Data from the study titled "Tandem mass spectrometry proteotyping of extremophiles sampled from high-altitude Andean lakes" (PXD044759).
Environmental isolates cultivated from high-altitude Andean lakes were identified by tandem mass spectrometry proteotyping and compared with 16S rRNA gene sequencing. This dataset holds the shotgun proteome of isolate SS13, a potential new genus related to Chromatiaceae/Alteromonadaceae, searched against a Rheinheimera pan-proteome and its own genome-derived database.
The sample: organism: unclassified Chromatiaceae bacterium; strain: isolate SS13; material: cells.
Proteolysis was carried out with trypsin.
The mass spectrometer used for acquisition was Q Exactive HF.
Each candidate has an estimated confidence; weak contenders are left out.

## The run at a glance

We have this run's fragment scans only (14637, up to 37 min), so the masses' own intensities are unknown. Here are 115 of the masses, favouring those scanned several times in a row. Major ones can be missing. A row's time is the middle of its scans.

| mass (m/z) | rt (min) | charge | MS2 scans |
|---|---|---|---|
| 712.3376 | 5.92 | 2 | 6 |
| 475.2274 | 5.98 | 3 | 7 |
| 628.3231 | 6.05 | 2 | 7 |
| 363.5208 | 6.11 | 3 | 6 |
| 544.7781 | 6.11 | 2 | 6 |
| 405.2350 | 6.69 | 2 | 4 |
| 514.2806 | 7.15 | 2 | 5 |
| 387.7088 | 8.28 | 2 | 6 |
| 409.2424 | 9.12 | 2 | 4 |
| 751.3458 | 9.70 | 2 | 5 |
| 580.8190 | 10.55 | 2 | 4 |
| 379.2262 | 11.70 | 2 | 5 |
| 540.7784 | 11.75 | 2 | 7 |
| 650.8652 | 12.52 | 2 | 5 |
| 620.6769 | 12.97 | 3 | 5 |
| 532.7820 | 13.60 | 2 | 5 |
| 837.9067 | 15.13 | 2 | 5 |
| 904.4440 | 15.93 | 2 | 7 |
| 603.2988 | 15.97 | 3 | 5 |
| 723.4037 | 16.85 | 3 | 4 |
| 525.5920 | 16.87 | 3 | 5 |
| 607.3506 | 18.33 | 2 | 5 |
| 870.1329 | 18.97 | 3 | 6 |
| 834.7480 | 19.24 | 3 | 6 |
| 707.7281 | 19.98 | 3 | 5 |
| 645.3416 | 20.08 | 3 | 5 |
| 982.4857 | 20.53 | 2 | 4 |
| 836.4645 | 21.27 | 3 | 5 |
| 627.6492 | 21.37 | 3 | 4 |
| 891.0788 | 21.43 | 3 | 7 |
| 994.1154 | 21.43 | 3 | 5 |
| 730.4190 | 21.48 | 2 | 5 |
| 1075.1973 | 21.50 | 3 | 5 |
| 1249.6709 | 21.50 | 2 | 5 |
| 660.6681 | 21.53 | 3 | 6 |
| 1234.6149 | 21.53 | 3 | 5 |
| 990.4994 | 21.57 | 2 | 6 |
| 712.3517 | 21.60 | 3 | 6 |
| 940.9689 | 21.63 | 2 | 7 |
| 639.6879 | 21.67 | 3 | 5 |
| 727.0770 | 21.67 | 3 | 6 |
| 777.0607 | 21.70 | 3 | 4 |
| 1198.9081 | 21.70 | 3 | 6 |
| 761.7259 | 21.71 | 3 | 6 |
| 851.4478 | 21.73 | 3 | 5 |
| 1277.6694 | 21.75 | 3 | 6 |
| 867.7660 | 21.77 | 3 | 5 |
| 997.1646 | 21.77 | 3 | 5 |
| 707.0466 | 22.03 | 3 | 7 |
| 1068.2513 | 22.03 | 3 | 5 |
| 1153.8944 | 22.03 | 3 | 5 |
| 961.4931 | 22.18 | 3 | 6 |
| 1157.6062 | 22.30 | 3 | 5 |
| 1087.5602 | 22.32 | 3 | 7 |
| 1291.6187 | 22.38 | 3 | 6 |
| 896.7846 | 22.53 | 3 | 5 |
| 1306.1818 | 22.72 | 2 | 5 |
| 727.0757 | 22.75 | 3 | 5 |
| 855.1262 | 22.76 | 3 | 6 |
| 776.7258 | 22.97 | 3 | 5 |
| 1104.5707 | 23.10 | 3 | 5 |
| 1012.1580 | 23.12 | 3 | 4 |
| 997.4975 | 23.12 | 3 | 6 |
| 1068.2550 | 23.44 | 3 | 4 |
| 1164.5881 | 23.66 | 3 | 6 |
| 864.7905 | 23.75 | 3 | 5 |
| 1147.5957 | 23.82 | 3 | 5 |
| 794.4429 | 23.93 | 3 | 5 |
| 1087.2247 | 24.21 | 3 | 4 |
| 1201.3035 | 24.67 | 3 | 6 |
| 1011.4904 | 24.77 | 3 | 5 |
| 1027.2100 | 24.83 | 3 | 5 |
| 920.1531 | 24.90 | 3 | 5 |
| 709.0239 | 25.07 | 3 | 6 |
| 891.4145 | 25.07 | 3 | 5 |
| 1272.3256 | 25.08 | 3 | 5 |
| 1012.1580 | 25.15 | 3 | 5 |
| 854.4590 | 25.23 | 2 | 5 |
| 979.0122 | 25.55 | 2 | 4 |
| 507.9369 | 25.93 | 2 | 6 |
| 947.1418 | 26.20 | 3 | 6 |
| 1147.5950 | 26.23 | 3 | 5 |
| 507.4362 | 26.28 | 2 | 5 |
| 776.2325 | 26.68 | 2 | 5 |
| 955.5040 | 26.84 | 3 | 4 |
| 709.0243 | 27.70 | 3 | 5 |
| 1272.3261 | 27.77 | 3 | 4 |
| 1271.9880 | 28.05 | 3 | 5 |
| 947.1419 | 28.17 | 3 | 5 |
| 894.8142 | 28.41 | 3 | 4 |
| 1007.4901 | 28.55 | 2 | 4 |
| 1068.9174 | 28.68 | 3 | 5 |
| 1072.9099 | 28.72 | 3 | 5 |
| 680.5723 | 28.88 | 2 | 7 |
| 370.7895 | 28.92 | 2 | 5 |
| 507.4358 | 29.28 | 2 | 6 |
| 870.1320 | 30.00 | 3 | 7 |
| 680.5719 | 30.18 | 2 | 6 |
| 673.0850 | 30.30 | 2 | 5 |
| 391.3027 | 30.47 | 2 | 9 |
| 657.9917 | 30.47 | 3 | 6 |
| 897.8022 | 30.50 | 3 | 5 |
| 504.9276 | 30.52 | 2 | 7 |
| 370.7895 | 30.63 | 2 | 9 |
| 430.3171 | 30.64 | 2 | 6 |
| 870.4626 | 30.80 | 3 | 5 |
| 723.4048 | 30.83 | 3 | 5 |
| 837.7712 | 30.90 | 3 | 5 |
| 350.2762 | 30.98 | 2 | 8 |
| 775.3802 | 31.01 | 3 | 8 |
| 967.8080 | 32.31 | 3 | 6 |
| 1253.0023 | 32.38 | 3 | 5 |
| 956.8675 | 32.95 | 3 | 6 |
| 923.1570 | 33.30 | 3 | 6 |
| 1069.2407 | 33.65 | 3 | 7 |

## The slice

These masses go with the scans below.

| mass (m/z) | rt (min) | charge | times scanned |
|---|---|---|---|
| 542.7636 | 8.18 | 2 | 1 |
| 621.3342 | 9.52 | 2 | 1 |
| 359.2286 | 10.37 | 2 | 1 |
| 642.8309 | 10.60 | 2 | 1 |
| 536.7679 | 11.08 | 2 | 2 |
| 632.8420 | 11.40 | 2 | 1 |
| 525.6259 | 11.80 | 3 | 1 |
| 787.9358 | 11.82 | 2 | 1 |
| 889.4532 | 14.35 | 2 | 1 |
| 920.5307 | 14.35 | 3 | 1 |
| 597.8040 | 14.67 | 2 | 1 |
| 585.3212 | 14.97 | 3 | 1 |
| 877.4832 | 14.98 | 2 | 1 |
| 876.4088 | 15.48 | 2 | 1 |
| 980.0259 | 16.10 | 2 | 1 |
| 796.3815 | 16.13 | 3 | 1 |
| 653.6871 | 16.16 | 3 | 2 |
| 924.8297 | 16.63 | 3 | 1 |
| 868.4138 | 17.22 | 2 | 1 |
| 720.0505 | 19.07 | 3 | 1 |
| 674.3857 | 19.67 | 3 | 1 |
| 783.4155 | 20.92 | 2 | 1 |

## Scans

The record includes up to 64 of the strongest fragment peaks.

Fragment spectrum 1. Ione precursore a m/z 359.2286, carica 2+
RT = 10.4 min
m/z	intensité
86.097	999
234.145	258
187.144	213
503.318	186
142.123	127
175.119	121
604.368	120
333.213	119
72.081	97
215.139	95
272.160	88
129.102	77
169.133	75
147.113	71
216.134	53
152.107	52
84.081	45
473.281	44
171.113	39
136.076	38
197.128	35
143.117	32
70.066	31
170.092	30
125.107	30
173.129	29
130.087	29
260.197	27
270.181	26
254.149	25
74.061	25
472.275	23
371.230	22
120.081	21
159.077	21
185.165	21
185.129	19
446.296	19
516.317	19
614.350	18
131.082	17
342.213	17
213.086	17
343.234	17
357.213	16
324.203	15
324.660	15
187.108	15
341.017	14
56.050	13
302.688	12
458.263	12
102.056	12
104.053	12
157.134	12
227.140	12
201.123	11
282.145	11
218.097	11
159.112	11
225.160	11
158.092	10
Possible peptides: {"LTGLVSK": 0.95}
Identified fragments: 72.081 = imm V, 74.061 = imm T, 84.081 = imm K-NH3, 86.097 = imm L/I, 129.102 = y1-H2O+, 130.087 = y1-NH3+, 131.082 = TG-CO internal, 143.117 = GL-CO internal, 147.113 = y1+, 159.077 = TG internal, 159.112 = VS-CO internal, 171.113 = GL internal, 187.108 = VS internal, 187.144 = a2+, 197.128 = b2-H2O+, 215.139 = b2+, 216.134 = y2-H2O+, 234.145 = y2+, 254.149 = b3-H2O+, 270.181 = GLV internal, 272.160 = b3+, 302.688 = y6++, 333.213 = y3+, 357.213 = GLVS internal, 371.230 = TGLV internal, 446.296 = y4+, 503.318 = y5+, 604.368 = y6+

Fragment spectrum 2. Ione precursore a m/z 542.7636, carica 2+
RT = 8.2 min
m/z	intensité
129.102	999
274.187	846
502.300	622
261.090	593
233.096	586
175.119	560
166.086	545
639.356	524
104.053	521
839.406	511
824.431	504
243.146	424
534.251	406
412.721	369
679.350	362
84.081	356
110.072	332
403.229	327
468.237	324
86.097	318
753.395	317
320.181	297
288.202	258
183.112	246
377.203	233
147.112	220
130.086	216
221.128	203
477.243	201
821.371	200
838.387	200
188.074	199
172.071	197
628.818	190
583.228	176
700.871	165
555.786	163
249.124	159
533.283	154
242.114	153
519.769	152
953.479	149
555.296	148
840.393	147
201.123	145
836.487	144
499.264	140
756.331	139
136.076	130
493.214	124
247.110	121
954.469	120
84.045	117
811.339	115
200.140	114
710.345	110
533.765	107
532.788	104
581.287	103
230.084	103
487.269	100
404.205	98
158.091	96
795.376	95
Possible peptides: {"MEANHVEVR": 0.99}
Identified fragments: 84.045 = imm E-H2O, 104.053 = imm M, 110.072 = imm H, 158.091 = y1-NH3+, 175.119 = y1+, 233.096 = a2+, 261.090 = b2+, 274.187 = y2+, 320.181 = y5++, 377.203 = y6++, 403.229 = y3+, 404.205 = y7-NH3++, 412.721 = y7++, 468.237 = y8-H2O++, 477.243 = y8++, 502.300 = y4+, 534.251 = precursor-NH3++, 583.228 = b5+, 639.356 = y5+, 753.395 = y6+, 811.339 = b7+, 824.431 = y7+, 953.479 = y8+

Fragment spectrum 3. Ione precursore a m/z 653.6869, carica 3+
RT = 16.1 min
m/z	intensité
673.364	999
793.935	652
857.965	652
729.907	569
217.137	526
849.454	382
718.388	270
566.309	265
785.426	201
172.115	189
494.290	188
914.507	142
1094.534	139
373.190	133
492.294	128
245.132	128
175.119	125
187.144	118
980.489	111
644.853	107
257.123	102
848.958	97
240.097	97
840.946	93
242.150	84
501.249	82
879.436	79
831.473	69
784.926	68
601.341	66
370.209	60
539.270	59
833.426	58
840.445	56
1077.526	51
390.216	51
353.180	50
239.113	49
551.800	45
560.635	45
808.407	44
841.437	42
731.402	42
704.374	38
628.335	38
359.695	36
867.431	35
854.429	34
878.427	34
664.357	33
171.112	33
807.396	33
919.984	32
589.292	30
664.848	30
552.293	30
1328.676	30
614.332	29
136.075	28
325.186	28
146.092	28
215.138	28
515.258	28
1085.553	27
Possible peptides: {"MLQQIGSVDRIPEFVAR": 0.99}
Identified fragments: 171.112 = IG internal, 175.119 = y1+, 217.137 = a2+, 242.150 = LQ internal, 245.132 = b2+, 257.123 = QQ internal, 359.695 = y6++, 370.209 = LQQ internal, 373.190 = b3+, 492.294 = y4+, 494.290 = y8++, 501.249 = b4+, 551.800 = y9++, 601.341 = y10++, 614.332 = b5+, 644.853 = y11++, 664.357 = y12-H2O++, 664.848 = y12-NH3++, 673.364 = y12++, 718.388 = y6+, 729.907 = y13++, 784.926 = y14-H2O++, 785.426 = y14-NH3++, 793.935 = y14++, 831.473 = y7+, 848.958 = y15-H2O++, 849.454 = y15-NH3++, 857.965 = y15++, 914.507 = y16++

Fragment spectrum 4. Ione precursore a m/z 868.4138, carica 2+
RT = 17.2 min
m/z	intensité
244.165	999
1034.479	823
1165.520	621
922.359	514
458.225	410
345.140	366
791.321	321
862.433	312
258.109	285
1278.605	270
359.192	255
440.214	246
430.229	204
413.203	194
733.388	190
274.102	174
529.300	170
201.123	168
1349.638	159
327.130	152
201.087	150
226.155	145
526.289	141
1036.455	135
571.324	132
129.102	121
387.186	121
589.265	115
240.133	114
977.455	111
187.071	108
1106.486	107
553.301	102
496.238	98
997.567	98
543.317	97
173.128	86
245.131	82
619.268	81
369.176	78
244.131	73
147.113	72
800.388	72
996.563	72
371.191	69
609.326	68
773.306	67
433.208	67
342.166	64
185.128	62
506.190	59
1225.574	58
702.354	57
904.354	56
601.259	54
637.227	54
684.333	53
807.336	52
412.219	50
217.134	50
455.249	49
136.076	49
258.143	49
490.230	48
Possible peptides: {"LSGEALMGDEGFGIDPK": 0.99}
Identified fragments: 129.102 = y1-H2O+, 147.113 = y1+, 173.128 = a2+, 185.128 = AL internal, 187.071 = GE internal, 201.087 = EA internal, 201.123 = b2+, 226.155 = y2-H2O+, 240.133 = b3-H2O+, 244.165 = y2+, 245.131 = LM internal, 258.109 = GEA internal, 258.143 = b3+, 274.102 = SGE internal, 342.166 = y3-NH3+, 345.140 = SGEA internal, 359.192 = y3+, 369.176 = b4-H2O+, 371.191 = GEAL internal, 387.186 = b4+, 430.229 = a5+, 433.208 = FGID internal, 440.214 = b5-H2O+, 455.249 = y4-NH3+, 458.225 = b5+, 529.300 = y5+, 553.301 = b6-H2O+, 684.333 = b7-H2O+, 702.354 = b7+, 733.388 = y7+, 862.433 = y8+, 977.455 = y9+, 1034.479 = y10+, 1165.520 = y11+, 1278.605 = y12+, 1349.638 = y13+

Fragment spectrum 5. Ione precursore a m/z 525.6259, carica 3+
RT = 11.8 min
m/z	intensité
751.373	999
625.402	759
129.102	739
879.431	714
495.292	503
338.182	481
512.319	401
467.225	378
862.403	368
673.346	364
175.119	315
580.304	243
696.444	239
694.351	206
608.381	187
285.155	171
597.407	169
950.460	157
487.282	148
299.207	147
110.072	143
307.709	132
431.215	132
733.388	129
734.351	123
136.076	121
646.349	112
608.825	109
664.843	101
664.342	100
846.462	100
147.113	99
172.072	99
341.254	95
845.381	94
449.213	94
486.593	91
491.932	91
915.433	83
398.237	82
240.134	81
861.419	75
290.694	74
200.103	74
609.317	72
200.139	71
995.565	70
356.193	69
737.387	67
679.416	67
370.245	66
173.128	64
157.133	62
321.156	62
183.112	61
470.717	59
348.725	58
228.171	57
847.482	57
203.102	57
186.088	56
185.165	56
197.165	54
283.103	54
Possible peptides: {"KVIGNIAQGNIEYR": 0.99}
Identified fragments: 136.076 = imm Y, 172.072 = GN internal, 175.119 = y1+, 186.088 = QG internal, 200.103 = AQ internal, 228.171 = b2+, 285.155 = IGN internal, 321.156 = y2-NH3+, 338.182 = y2+, 341.254 = b3+, 348.725 = b7++, 356.193 = GNIA internal, 398.237 = IGNI internal, 431.215 = y7-H2O++, 449.213 = y3-H2O+, 467.225 = y3+, 495.292 = b5-NH3+, 512.319 = b5+, 580.304 = y4+, 597.407 = a6+, 608.381 = b6-NH3+, 625.402 = b6+, 679.416 = b7-NH3+, 694.351 = y5+, 696.444 = b7+, 734.351 = y6-NH3+, 751.373 = y6+, 861.419 = y7-H2O+, 862.403 = y7-NH3+, 879.431 = y7+, 950.460 = y8+, 995.565 = b10+

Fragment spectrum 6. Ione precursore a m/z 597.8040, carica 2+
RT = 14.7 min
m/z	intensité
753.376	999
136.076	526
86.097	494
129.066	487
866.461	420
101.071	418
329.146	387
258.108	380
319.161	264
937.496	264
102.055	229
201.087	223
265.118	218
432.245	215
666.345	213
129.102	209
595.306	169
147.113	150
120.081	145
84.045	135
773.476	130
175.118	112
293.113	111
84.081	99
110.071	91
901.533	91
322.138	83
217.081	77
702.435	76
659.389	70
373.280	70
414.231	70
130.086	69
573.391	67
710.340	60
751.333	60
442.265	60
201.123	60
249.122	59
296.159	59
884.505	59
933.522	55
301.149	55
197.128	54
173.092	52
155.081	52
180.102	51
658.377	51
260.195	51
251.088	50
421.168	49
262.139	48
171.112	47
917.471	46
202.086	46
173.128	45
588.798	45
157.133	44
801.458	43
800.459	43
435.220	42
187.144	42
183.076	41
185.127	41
Possible peptides: {"GAEAISAYLGDK": 0.99}
Identified fragments: 84.045 = imm E-H2O, 84.081 = imm K-NH3, 86.097 = imm L/I, 101.071 = a2+, 102.055 = imm E, 129.066 = b2+, 129.102 = y1-H2O+, 130.086 = y1-NH3+, 136.076 = imm Y, 147.113 = y1+, 157.133 = AI-CO internal, 171.112 = LG internal, 173.092 = AE-CO internal, 173.128 = IS-CO internal, 183.076 = AE-H2O internal, 185.127 = AI internal, 201.087 = AE internal, 201.123 = IS internal, 258.108 = b3+, 262.139 = y2+, 301.149 = y3-H2O+, 319.161 = y3+, 322.138 = SAY internal, 329.146 = b4+, 414.231 = y4-H2O+, 432.245 = y4+, 435.220 = ISAY internal, 588.798 = precursor-H2O++, 595.306 = y5+, 666.345 = y6+, 753.376 = y7+, 866.461 = y8+, 937.496 = y9+

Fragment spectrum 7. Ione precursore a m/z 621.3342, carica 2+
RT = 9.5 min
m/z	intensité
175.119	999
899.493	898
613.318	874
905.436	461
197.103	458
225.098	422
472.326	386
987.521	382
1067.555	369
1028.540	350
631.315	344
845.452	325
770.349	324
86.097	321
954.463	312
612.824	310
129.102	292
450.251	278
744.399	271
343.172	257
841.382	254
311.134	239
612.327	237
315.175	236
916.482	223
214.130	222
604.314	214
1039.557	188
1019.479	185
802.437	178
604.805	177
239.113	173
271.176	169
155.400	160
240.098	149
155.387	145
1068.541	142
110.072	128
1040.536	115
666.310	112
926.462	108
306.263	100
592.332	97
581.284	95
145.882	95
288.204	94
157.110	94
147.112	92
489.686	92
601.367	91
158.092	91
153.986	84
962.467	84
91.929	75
Possible peptides: {"GREPSNEALLR": 0.99}
Identified fragments: 86.097 = imm L/I, 157.110 = y1-H2O+, 158.092 = y1-NH3+, 175.119 = y1+, 197.103 = b2-NH3+, 214.130 = b2+, 271.176 = y2-NH3+, 288.204 = y2+, 315.175 = a3+, 343.172 = b3+, 450.251 = y8++, 472.326 = y4+, 601.367 = y5+, 612.327 = precursor-H2O++, 612.824 = precursor-NH3++, 770.349 = b7+, 802.437 = y7+, 841.382 = b8+, 899.493 = y8+, 954.463 = b9+, 1028.540 = y9+, 1039.557 = a10+, 1067.555 = b10+

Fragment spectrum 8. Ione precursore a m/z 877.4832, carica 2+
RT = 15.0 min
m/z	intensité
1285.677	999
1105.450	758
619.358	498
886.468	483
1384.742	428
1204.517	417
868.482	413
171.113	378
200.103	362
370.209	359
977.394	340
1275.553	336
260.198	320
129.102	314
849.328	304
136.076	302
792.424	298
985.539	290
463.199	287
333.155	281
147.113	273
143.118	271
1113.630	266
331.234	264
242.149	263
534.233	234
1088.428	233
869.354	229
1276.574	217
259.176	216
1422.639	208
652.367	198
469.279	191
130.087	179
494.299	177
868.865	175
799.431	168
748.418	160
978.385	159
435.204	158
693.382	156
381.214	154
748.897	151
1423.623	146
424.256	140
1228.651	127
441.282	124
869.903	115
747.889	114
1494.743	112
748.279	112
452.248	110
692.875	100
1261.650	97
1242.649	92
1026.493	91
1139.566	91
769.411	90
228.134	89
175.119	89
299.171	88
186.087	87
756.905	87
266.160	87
Possible peptides: {"GLAQVGDKVSFGTYALK": 0.90}
Identified fragments: 129.102 = y1-H2O+, 130.087 = y1-NH3+, 136.076 = imm Y, 143.118 = a2+, 147.113 = y1+, 171.113 = b2+, 200.103 = AQ internal, 228.134 = QV internal, 242.149 = b3+, 260.198 = y2+, 299.171 = AQV internal, 331.234 = y3+, 370.209 = b4+, 441.282 = a5+, 452.248 = b5-NH3+, 469.279 = b5+, 494.299 = y4+, 652.367 = y6+, 692.875 = y13++, 693.382 = y13++ iso1, 747.889 = b15++, 756.905 = y14++, 769.411 = b8+, 792.424 = y15++, 799.431 = y7+, 868.482 = b9+, 886.468 = y8+, 985.539 = y9+, 1113.630 = y10+, 1228.651 = y11+, 1242.649 = b13-H2O+, 1285.677 = y12+, 1384.742 = y13+, 1494.743 = b15+

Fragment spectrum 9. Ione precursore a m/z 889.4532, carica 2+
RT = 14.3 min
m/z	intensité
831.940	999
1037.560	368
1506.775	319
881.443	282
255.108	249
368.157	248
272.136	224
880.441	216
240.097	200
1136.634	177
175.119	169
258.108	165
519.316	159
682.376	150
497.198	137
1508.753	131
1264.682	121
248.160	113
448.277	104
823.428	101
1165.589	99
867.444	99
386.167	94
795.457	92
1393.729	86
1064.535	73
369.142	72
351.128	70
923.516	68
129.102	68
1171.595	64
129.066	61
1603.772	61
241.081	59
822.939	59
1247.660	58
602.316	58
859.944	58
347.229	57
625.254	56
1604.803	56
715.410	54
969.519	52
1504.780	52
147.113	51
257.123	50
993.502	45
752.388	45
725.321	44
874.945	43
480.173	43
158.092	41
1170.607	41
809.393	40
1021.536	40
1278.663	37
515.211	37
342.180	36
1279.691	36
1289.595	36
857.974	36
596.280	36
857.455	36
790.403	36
Possible peptides: no reliable match

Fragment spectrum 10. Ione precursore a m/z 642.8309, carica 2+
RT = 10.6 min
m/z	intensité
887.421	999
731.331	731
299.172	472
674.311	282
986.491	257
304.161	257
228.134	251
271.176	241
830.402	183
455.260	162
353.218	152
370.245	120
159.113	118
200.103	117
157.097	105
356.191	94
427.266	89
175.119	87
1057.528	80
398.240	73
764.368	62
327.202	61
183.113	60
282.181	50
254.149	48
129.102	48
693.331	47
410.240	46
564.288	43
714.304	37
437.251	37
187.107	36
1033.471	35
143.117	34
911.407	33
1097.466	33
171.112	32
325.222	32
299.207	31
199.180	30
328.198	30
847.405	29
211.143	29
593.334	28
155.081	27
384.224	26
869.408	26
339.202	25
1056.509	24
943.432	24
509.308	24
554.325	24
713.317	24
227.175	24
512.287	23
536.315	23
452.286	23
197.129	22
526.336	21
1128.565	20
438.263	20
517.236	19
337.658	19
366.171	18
Possible peptides: {"VGAAVGVGPGTDER": 0.99}
Identified fragments: 129.102 = a2+, 143.117 = AV-CO internal, 155.081 = GP internal, 157.097 = b2+, 171.112 = AV internal, 175.119 = y1+, 200.103 = GAA internal, 228.134 = b3+, 254.149 = VGP internal, 271.176 = a4+, 299.172 = b4+, 304.161 = y2+, 327.202 = AVGV internal, 366.171 = y7++, 370.245 = a5+, 398.240 = b5+, 427.266 = a6+, 437.251 = b6-H2O+, 455.260 = b6+, 526.336 = a7+, 536.315 = b7-H2O+, 554.325 = b7+, 674.311 = y6+, 713.317 = y7-H2O+, 714.304 = y7-NH3+, 731.331 = y7+, 830.402 = y8+, 869.408 = y9-H2O+, 887.421 = y9+, 986.491 = y10+, 1057.528 = y11+, 1128.565 = y12+

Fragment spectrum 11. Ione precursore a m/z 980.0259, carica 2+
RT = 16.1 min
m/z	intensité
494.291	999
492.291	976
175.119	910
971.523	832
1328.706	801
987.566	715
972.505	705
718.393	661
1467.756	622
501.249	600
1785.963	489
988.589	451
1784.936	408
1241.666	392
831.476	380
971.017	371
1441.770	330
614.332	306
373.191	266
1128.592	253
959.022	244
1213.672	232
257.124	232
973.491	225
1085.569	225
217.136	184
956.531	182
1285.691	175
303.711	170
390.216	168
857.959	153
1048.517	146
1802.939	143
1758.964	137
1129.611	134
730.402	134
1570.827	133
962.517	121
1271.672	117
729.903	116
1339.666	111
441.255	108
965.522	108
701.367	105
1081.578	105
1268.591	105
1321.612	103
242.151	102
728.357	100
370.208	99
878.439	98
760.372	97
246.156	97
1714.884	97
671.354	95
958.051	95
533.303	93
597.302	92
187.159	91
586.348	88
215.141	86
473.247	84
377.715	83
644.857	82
The same neutral mass as scan 3, at another charge and at about the same time. Recurring here: scan 3's y1+, y4+, y6+, y7+, y8++, y11++, y13++ and y15++.
Possible peptides: {"MLQQIGSVDRIPEFVAR": 0.99}
Identified fragments: 175.119 = y1+, 217.136 = a2+, 242.151 = LQ internal, 246.156 = y2+, 257.124 = QQ internal, 370.208 = LQQ internal, 373.191 = b3+, 492.291 = y4+, 494.291 = y8++, 501.249 = b4+, 597.302 = b5-NH3+, 614.332 = b5+, 644.857 = y11++, 671.354 = b6+, 701.367 = y6-NH3+, 718.393 = y6+, 729.903 = y13++, 730.402 = y13++ iso1, 831.476 = y7+, 857.959 = y15++, 971.017 = precursor-H2O++, 971.523 = precursor-NH3++, 987.566 = y8+, 1085.569 = y9-NH3+, 1128.592 = b10+, 1213.672 = a11+, 1241.666 = b11+, 1271.672 = y11-NH3+, 1328.706 = y12-NH3+, 1441.770 = y13-NH3+, 1467.756 = b13+, 1784.936 = b16+

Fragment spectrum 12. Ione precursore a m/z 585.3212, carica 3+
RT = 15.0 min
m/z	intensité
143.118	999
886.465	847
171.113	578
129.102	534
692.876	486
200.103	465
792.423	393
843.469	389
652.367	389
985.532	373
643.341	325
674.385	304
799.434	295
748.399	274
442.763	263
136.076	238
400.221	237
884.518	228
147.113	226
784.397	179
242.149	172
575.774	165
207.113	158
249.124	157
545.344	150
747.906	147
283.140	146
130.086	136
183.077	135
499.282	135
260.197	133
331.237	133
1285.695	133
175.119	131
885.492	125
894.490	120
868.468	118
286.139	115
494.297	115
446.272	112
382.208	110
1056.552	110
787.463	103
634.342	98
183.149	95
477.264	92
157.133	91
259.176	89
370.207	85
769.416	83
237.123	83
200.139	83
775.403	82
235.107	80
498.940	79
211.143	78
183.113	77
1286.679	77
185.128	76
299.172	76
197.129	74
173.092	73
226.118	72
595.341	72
Same neutral mass as scan 8, in a different charge state and at about the same time. Shared peaks include that scan's y3+, y4+, y6+, y7+, y8+, y9+, y13++ and y15++.
Possible peptides: {"GLAQVGDKVSFGTYALK": 0.99}
Identified fragments: 129.102 = y1-H2O+, 130.086 = y1-NH3+, 136.076 = imm Y, 143.118 = a2+, 147.113 = y1+, 157.133 = LA-CO internal, 171.113 = b2+, 185.128 = LA internal, 200.103 = AQ internal, 207.113 = SF-CO internal, 235.107 = SF internal, 242.149 = b3+, 260.197 = y2+, 299.172 = AQV internal, 331.237 = y3+, 370.207 = b4+, 400.221 = y7++, 477.264 = y4-NH3+, 494.297 = y4+, 595.341 = y5+, 634.342 = y12-H2O++, 643.341 = y12++, 652.367 = y6+, 692.876 = y13++, 747.906 = y14-H2O++, 748.399 = y14-NH3++, 769.416 = b8+, 792.423 = y15++, 799.434 = y7+, 886.465 = y8+, 985.532 = y9+

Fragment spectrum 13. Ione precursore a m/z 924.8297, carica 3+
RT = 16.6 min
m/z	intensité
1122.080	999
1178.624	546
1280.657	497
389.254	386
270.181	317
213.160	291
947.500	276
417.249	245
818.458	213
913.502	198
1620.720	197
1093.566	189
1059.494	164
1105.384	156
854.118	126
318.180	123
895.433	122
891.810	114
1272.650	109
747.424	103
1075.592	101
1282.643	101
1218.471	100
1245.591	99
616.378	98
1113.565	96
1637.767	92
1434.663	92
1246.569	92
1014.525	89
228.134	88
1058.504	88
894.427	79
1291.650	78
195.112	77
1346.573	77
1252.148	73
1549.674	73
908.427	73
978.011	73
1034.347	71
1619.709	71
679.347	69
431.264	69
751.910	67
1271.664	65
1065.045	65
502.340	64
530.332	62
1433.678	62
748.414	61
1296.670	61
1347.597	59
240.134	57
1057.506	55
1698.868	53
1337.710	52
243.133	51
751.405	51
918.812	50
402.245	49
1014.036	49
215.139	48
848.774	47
Possible peptides: {"VLGFIGGTSDRPAPISEKEAMTILNR": 0.99}
Identified fragments: 213.160 = b2+, 215.139 = TI internal, 228.134 = LN internal, 270.181 = b3+, 318.180 = LGF internal, 389.254 = a4+, 402.245 = y3+, 417.249 = b4+, 431.264 = LGFI internal, 502.340 = a5+, 530.332 = b5+, 616.378 = y5+, 747.424 = y6+, 751.405 = y13++, 751.910 = y13++ iso1, 818.458 = y7+, 891.810 = y25+++, 913.502 = b18++, 918.812 = precursor-H2O+++, 947.500 = b10+, 978.011 = b19++, 1014.525 = y18++, 1065.045 = y19++, 1075.592 = y9+, 1093.566 = y20++, 1113.565 = y21-NH3++, 1122.080 = y21++, 1178.624 = y22++, 1252.148 = y23++, 1271.664 = b13+, 1280.657 = y24++, 1291.650 = y11+

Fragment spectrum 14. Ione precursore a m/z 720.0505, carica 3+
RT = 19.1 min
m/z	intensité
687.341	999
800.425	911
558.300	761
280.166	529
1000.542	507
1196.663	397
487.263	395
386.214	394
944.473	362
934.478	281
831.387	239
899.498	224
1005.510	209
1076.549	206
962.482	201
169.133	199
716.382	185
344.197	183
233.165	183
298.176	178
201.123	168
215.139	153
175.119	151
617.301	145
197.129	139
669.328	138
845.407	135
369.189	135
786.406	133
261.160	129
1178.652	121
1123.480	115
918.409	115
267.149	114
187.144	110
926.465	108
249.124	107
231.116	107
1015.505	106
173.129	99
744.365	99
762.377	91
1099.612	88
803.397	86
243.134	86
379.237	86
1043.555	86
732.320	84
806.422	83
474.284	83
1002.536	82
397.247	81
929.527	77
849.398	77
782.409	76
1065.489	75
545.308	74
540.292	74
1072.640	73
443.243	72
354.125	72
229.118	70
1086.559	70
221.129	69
Possible peptides: {"IFTEDGVSIPVTVIEATPNR": 0.99}
Identified fragments: 169.133 = PV-CO internal, 173.129 = SI-CO internal, 175.119 = y1+, 197.129 = PV internal, 201.123 = SI internal, 215.139 = IE-CO internal, 221.129 = FT-CO internal, 233.165 = a2+, 243.134 = IE internal, 249.124 = FT internal, 261.160 = b2+, 280.166 = SIP-H2O internal, 298.176 = SIP internal, 344.197 = b3-H2O+, 369.189 = y3-NH3+, 386.214 = y3+, 397.247 = VSIP internal, 487.263 = y4+, 540.292 = y5-H2O+, 558.300 = y5+, 669.328 = y6-H2O+, 687.341 = y6+, 782.409 = y7-H2O+, 800.425 = y7+, 831.387 = b8-H2O+, 849.398 = b8+, 899.498 = y8+, 944.473 = b9-H2O+, 962.482 = b9+, 1000.542 = y9+, 1099.612 = y10+, 1178.652 = y11-H2O+, 1196.663 = y11+

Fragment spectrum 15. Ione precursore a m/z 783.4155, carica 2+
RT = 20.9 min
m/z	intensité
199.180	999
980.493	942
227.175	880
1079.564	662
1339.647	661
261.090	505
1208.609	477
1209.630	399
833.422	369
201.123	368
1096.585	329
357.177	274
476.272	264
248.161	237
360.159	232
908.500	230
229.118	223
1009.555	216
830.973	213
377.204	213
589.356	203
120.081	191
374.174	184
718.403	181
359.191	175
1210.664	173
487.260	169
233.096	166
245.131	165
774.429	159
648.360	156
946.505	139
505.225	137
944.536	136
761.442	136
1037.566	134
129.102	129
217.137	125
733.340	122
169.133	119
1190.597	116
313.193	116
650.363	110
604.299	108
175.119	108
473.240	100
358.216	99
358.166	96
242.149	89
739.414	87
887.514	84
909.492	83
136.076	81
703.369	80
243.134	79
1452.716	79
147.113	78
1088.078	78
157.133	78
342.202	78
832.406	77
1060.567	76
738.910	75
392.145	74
Possible peptides: {"ILMEVFDELVETK": 0.90}
Identified fragments: 120.081 = imm F, 129.102 = y1-H2O+, 147.113 = y1+, 199.180 = a2+, 201.123 = EV-CO internal, 217.137 = LM-CO internal, 227.175 = b2+, 229.118 = EV internal, 233.096 = ME-CO internal, 243.134 = EL internal, 245.131 = LM internal, 248.161 = y2+, 261.090 = ME internal, 342.202 = ELV internal, 358.216 = b3+, 359.191 = y3-H2O+, 360.159 = MEV internal, 374.174 = LME internal, 377.204 = y3+, 392.145 = FDE internal, 473.240 = LMEV internal, 476.272 = y4+, 487.260 = b4+, 589.356 = y5+, 718.403 = y6+, 833.422 = y7+, 980.493 = y8+, 1079.564 = y9+, 1190.597 = y10-H2O+, 1208.609 = y10+, 1339.647 = y11+

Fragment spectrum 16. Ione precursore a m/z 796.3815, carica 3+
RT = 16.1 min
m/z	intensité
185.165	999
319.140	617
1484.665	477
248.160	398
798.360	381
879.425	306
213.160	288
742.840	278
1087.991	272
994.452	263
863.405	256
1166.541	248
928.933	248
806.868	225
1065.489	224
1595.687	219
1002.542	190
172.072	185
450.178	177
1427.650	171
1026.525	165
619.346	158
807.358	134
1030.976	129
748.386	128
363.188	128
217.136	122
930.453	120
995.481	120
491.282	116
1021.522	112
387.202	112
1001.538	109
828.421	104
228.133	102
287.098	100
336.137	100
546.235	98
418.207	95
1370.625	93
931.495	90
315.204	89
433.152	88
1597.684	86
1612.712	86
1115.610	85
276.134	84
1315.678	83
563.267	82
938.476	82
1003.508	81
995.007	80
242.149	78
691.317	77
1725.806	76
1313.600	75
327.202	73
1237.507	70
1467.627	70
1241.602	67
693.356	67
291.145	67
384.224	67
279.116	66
Possible peptides: {"VINGFMIQGGGFTADMEQKDTK": 0.99}
Identified fragments: 172.072 = NG internal, 185.165 = a2+, 213.160 = b2+, 228.133 = IN internal, 242.149 = IQ internal, 248.160 = y2+, 279.116 = FM internal, 319.140 = NGF internal, 327.202 = b3+, 336.137 = GFM internal, 363.188 = y3+, 384.224 = b4+, 450.178 = NGFM internal, 491.282 = y4+, 619.346 = y5+, 742.840 = y14++, 748.386 = y6+, 798.360 = y15-NH3++, 806.868 = y15++, 863.405 = y16++, 879.425 = y7+, 928.933 = y17++, 994.452 = y8+, 1030.976 = y19++, 1065.489 = y9+, 1087.991 = y20++, 1166.541 = y10+, 1313.600 = y11+, 1370.625 = y12+, 1427.650 = y13+, 1467.627 = y14-NH3+, 1484.665 = y14+, 1595.687 = y15-NH3+, 1612.712 = y15+, 1725.806 = y16+

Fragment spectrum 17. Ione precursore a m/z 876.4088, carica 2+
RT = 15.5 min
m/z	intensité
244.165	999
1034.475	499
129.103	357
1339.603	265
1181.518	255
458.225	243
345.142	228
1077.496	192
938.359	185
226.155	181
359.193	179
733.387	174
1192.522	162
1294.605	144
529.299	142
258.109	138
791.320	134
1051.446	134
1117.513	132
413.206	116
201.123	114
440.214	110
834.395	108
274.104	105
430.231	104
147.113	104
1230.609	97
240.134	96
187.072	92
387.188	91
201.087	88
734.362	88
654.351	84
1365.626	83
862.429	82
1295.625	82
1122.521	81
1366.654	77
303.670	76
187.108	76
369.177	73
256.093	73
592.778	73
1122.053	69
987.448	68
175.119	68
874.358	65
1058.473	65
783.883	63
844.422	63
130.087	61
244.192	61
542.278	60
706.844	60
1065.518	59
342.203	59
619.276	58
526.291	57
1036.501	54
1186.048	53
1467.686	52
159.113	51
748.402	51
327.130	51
Against scan 4, this peptide measures about 15.99 Da heavier. Shared peaks include scan 4's b5+, y1+, y2+, y3+, y5+, y7+, y8+ and y10+. Moved by the same mass: scan 4's y11+ to 1181.518, y12+ to 1294.605, y13+ to 1365.626.
Possible peptides: {"LSGEALM(+15.99)GDEGFGIDPK": 0.99}
Identified fragments: 129.103 = y1-H2O+, 130.087 = y1-NH3+, 147.113 = y1+, 187.072 = GE internal, 201.087 = EA internal, 201.123 = b2+, 226.155 = y2-H2O+, 240.134 = b3-H2O+, 244.165 = y2+, 256.093 = SGE-H2O internal, 258.109 = GEA internal, 274.104 = SGE internal, 345.142 = SGEA internal, 359.193 = y3+, 369.177 = b4-H2O+, 387.188 = b4+, 430.231 = a5+, 440.214 = b5-H2O+, 458.225 = b5+, 529.299 = y5+, 733.387 = y7+, 844.422 = y8-H2O+, 862.429 = y8+, 1034.475 = y10+, 1117.513 = y11-CH4SO+, 1181.518 = y11+, 1294.605 = y12+, 1365.626 = y13+

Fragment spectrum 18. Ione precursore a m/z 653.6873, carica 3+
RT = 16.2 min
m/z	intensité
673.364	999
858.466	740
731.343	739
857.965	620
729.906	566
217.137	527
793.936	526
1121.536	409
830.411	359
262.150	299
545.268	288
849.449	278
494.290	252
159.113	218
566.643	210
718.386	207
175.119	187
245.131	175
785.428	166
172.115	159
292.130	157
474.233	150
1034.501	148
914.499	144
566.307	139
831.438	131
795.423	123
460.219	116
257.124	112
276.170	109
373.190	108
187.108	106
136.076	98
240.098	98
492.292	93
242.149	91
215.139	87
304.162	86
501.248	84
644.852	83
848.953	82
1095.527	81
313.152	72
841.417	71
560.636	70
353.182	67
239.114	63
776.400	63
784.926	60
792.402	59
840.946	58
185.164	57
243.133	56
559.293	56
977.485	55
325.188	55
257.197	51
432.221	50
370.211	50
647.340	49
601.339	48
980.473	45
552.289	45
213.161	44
Same precursor as scan 3 and at about the same time. The peaks in common include that scan's y8++, y10++, y11++, y12++, y13++, y14++, y15++ and y16++.
Possible peptides: {"MLQQIGSVDRIPEFVAR": 0.99}
Identified fragments: 159.113 = SV-CO internal, 175.119 = y1+, 187.108 = SV internal, 217.137 = a2+, 242.149 = LQ internal, 245.131 = b2+, 257.124 = QQ internal, 370.211 = LQQ internal, 373.190 = b3+, 492.292 = y4+, 494.290 = y8++, 501.248 = b4+, 601.339 = y10++, 644.852 = y11++, 673.364 = y12++, 718.386 = y6+, 729.906 = y13++, 784.926 = y14-H2O++, 785.428 = y14-NH3++, 793.936 = y14++, 849.449 = y15-NH3++, 857.965 = y15++, 858.466 = y15++ iso1, 914.499 = y16++

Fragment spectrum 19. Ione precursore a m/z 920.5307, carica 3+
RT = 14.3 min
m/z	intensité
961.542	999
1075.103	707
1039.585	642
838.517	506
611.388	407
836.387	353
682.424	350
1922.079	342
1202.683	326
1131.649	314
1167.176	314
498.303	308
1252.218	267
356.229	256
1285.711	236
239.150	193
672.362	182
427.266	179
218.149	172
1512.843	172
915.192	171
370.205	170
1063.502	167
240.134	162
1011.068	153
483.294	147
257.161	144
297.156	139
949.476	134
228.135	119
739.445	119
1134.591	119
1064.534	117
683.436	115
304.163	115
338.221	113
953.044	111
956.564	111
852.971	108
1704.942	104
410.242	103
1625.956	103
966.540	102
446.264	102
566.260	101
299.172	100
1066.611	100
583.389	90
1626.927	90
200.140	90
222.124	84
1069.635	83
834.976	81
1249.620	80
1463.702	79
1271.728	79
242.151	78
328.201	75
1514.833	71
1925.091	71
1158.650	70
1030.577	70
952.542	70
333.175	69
Possible peptides: {"KQVAAIAGVPAQINISEIRKPELDAK": 0.99}
Identified fragments: 200.140 = y2-H2O+, 218.149 = y2+, 228.135 = QV internal, 239.150 = b2-H2O+, 240.134 = b2-NH3+, 242.151 = QI internal, 257.161 = b2+, 297.156 = PAQ internal, 299.172 = QVA internal, 333.175 = y3+, 338.221 = b3-H2O+, 356.229 = b3+, 410.242 = b4-NH3+, 427.266 = b4+, 446.264 = y4+, 498.303 = b5+, 583.389 = a6+, 611.388 = b6+, 672.362 = y6+, 682.424 = b7+, 739.445 = b8+, 838.517 = b9+, 952.542 = y17-H2O++, 953.044 = y17-H2O++ iso1, 956.564 = y8+, 961.542 = y17++, 1011.068 = y18++, 1030.577 = y19-H2O++, 1039.585 = y19++, 1069.635 = y9+, 1075.103 = y20++, 1131.649 = y21++, 1158.650 = y22-NH3++, 1167.176 = y22++, 1202.683 = y23++, 1252.218 = y24++, 1271.728 = b24++, 1285.711 = y11+, 1512.843 = y13+, 1922.079 = y17+

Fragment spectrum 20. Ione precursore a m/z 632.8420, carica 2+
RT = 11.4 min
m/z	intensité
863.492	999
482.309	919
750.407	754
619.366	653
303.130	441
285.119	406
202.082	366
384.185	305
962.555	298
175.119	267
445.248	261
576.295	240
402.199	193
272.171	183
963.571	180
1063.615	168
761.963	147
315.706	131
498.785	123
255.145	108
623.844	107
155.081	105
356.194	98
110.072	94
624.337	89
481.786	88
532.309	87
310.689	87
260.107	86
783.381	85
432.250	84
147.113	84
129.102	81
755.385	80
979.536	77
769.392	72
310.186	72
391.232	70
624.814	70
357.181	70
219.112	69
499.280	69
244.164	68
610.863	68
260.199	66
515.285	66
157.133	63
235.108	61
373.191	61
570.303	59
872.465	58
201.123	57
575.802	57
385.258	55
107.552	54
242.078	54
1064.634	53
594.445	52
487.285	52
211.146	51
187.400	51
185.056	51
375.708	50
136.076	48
Possible peptides: {"SNTVIMHPLPR": 0.90}
Identified fragments: 110.072 = imm H, 175.119 = y1+, 185.056 = b2-NH3+, 201.123 = TV internal, 202.082 = b2+, 211.146 = PL internal, 255.145 = y2-NH3+, 272.171 = y2+, 285.119 = b3-H2O+, 303.130 = b3+, 310.186 = y5++, 375.708 = y6++, 384.185 = b4-H2O+, 385.258 = y3+, 402.199 = b4+, 432.250 = y7++, 445.248 = TVIM internal, 481.786 = y8++, 482.309 = y4+, 487.285 = a5+, 515.285 = b5+, 532.309 = y9++, 619.366 = y5+, 623.844 = precursor-H2O++, 624.337 = precursor-NH3++, 750.407 = y6+, 755.385 = a7+, 783.381 = b7+, 863.492 = y7+, 962.555 = y8+, 1063.615 = y9+

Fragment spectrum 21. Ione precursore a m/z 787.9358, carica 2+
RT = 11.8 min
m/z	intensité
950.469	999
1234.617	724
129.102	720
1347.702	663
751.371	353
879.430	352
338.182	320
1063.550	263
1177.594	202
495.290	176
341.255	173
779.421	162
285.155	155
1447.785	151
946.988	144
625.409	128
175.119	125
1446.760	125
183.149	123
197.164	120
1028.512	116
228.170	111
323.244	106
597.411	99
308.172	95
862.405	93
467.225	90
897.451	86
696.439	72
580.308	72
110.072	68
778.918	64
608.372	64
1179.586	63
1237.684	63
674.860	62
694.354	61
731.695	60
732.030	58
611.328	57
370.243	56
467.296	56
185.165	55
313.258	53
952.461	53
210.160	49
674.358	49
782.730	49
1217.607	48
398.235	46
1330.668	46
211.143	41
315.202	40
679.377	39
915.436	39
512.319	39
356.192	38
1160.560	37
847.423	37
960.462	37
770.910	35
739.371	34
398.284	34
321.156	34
Same neutral mass as scan 5, in a different charge state and at about the same time. Recurring here: scan 5's y1+, y2+, y3+, y4+, y5+, y6+, y7+ and y8+.
Possible peptides: {"KVIGNIAQGNIEYR": 0.99}
Identified fragments: 175.119 = y1+, 210.160 = b2-H2O+, 211.143 = b2-NH3+, 228.170 = b2+, 285.155 = IGN internal, 313.258 = a3+, 321.156 = y2-NH3+, 323.244 = b3-H2O+, 338.182 = y2+, 341.255 = b3+, 356.192 = GNIA internal, 467.225 = y3+, 495.290 = b5-NH3+, 512.319 = b5+, 580.308 = y4+, 597.411 = a6+, 608.372 = b6-NH3+, 625.409 = b6+, 674.358 = y12++, 674.860 = y12++ iso1, 694.354 = y5+, 696.439 = b7+, 751.371 = y6+, 779.421 = precursor-NH3++, 862.405 = y7-NH3+, 879.430 = y7+, 950.469 = y8+, 1063.550 = y9+, 1160.560 = y10-NH3+, 1177.594 = y10+, 1234.617 = y11+, 1237.684 = b12+, 1330.668 = y12-NH3+, 1347.702 = y12+, 1446.760 = y13+

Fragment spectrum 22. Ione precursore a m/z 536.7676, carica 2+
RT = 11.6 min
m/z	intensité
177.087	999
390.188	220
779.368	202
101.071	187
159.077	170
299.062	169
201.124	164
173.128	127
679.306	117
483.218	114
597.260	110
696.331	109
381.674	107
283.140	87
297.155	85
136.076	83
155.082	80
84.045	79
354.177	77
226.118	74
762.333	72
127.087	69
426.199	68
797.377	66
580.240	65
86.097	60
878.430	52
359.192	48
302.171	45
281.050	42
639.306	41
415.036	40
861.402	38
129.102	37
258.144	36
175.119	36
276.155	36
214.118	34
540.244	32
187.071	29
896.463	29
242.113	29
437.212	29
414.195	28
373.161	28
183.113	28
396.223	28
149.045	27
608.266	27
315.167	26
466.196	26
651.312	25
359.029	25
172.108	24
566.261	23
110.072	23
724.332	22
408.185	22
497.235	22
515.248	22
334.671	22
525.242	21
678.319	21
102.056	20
Possible peptides: {"GPQAENVTVTG": 0.99}
Identified fragments: 84.045 = imm E-H2O, 101.071 = imm Q, 102.056 = imm E, 127.087 = a2+, 155.082 = b2+, 159.077 = y2-H2O+, 173.128 = VT-CO internal, 177.087 = y2+, 183.113 = VT-H2O internal, 201.124 = VT internal, 214.118 = NV internal, 226.118 = PQ internal, 258.144 = y3-H2O+, 276.155 = y3+, 283.140 = b3+, 297.155 = PQA internal, 302.171 = TVT internal, 315.167 = NVT internal, 354.177 = b4+, 359.192 = y4-H2O+, 414.195 = AENV internal, 426.199 = PQAE internal, 466.196 = b5-NH3+, 483.218 = b5+, 540.244 = PQAEN internal, 580.240 = b6-NH3+, 597.260 = b6+, 639.306 = PQAENV internal, 678.319 = b7-H2O+, 679.306 = b7-NH3+, 696.331 = b7+, 779.368 = b8-H2O+, 797.377 = b8+, 878.430 = b9-H2O+

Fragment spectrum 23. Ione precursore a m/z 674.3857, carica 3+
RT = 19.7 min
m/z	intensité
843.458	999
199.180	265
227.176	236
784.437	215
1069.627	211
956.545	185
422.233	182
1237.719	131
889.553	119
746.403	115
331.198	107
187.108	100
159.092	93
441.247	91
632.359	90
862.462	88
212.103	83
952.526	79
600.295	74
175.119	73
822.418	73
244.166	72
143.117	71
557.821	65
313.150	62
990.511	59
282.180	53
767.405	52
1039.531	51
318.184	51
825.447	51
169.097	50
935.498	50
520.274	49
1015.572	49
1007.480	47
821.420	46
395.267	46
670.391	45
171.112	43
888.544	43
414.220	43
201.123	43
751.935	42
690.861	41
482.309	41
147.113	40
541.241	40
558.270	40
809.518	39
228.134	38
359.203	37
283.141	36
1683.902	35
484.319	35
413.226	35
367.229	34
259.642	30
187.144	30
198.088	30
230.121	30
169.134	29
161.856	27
Possible peptides: no reliable match

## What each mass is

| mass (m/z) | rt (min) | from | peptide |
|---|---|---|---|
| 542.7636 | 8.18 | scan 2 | MEANHVEVR |
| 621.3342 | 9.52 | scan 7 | GREPSNEALLR |
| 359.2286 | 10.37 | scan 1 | LTGLVSK |
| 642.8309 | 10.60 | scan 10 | VGAAVGVGPGTDER |
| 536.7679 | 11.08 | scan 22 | GPQAENVTVTG |
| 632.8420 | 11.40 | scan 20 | SNTVIMHPLPR |
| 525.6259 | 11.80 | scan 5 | KVIGNIAQGNIEYR |
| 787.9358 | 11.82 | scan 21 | KVIGNIAQGNIEYR |
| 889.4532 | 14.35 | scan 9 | not assigned |
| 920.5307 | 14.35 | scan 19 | KQVAAIAGVPAQINISEIRKPELDAK |
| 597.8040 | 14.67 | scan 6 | GAEAISAYLGDK |
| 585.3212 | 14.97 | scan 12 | GLAQVGDKVSFGTYALK |
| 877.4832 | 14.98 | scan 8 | GLAQVGDKVSFGTYALK |
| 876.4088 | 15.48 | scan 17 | LSGEALM(+15.99)GDEGFGIDPK |
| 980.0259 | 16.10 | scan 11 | MLQQIGSVDRIPEFVAR |
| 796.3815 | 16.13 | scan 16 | VINGFMIQGGGFTADMEQKDTK |
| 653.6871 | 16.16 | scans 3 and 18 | MLQQIGSVDRIPEFVAR |
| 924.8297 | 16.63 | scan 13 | VLGFIGGTSDRPAPISEKEAMTILNR |
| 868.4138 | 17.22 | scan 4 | LSGEALMGDEGFGIDPK |
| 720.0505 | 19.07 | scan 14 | IFTEDGVSIPVTVIEATPNR |
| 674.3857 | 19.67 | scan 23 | not assigned |
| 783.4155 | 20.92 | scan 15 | ILMEVFDELVETK |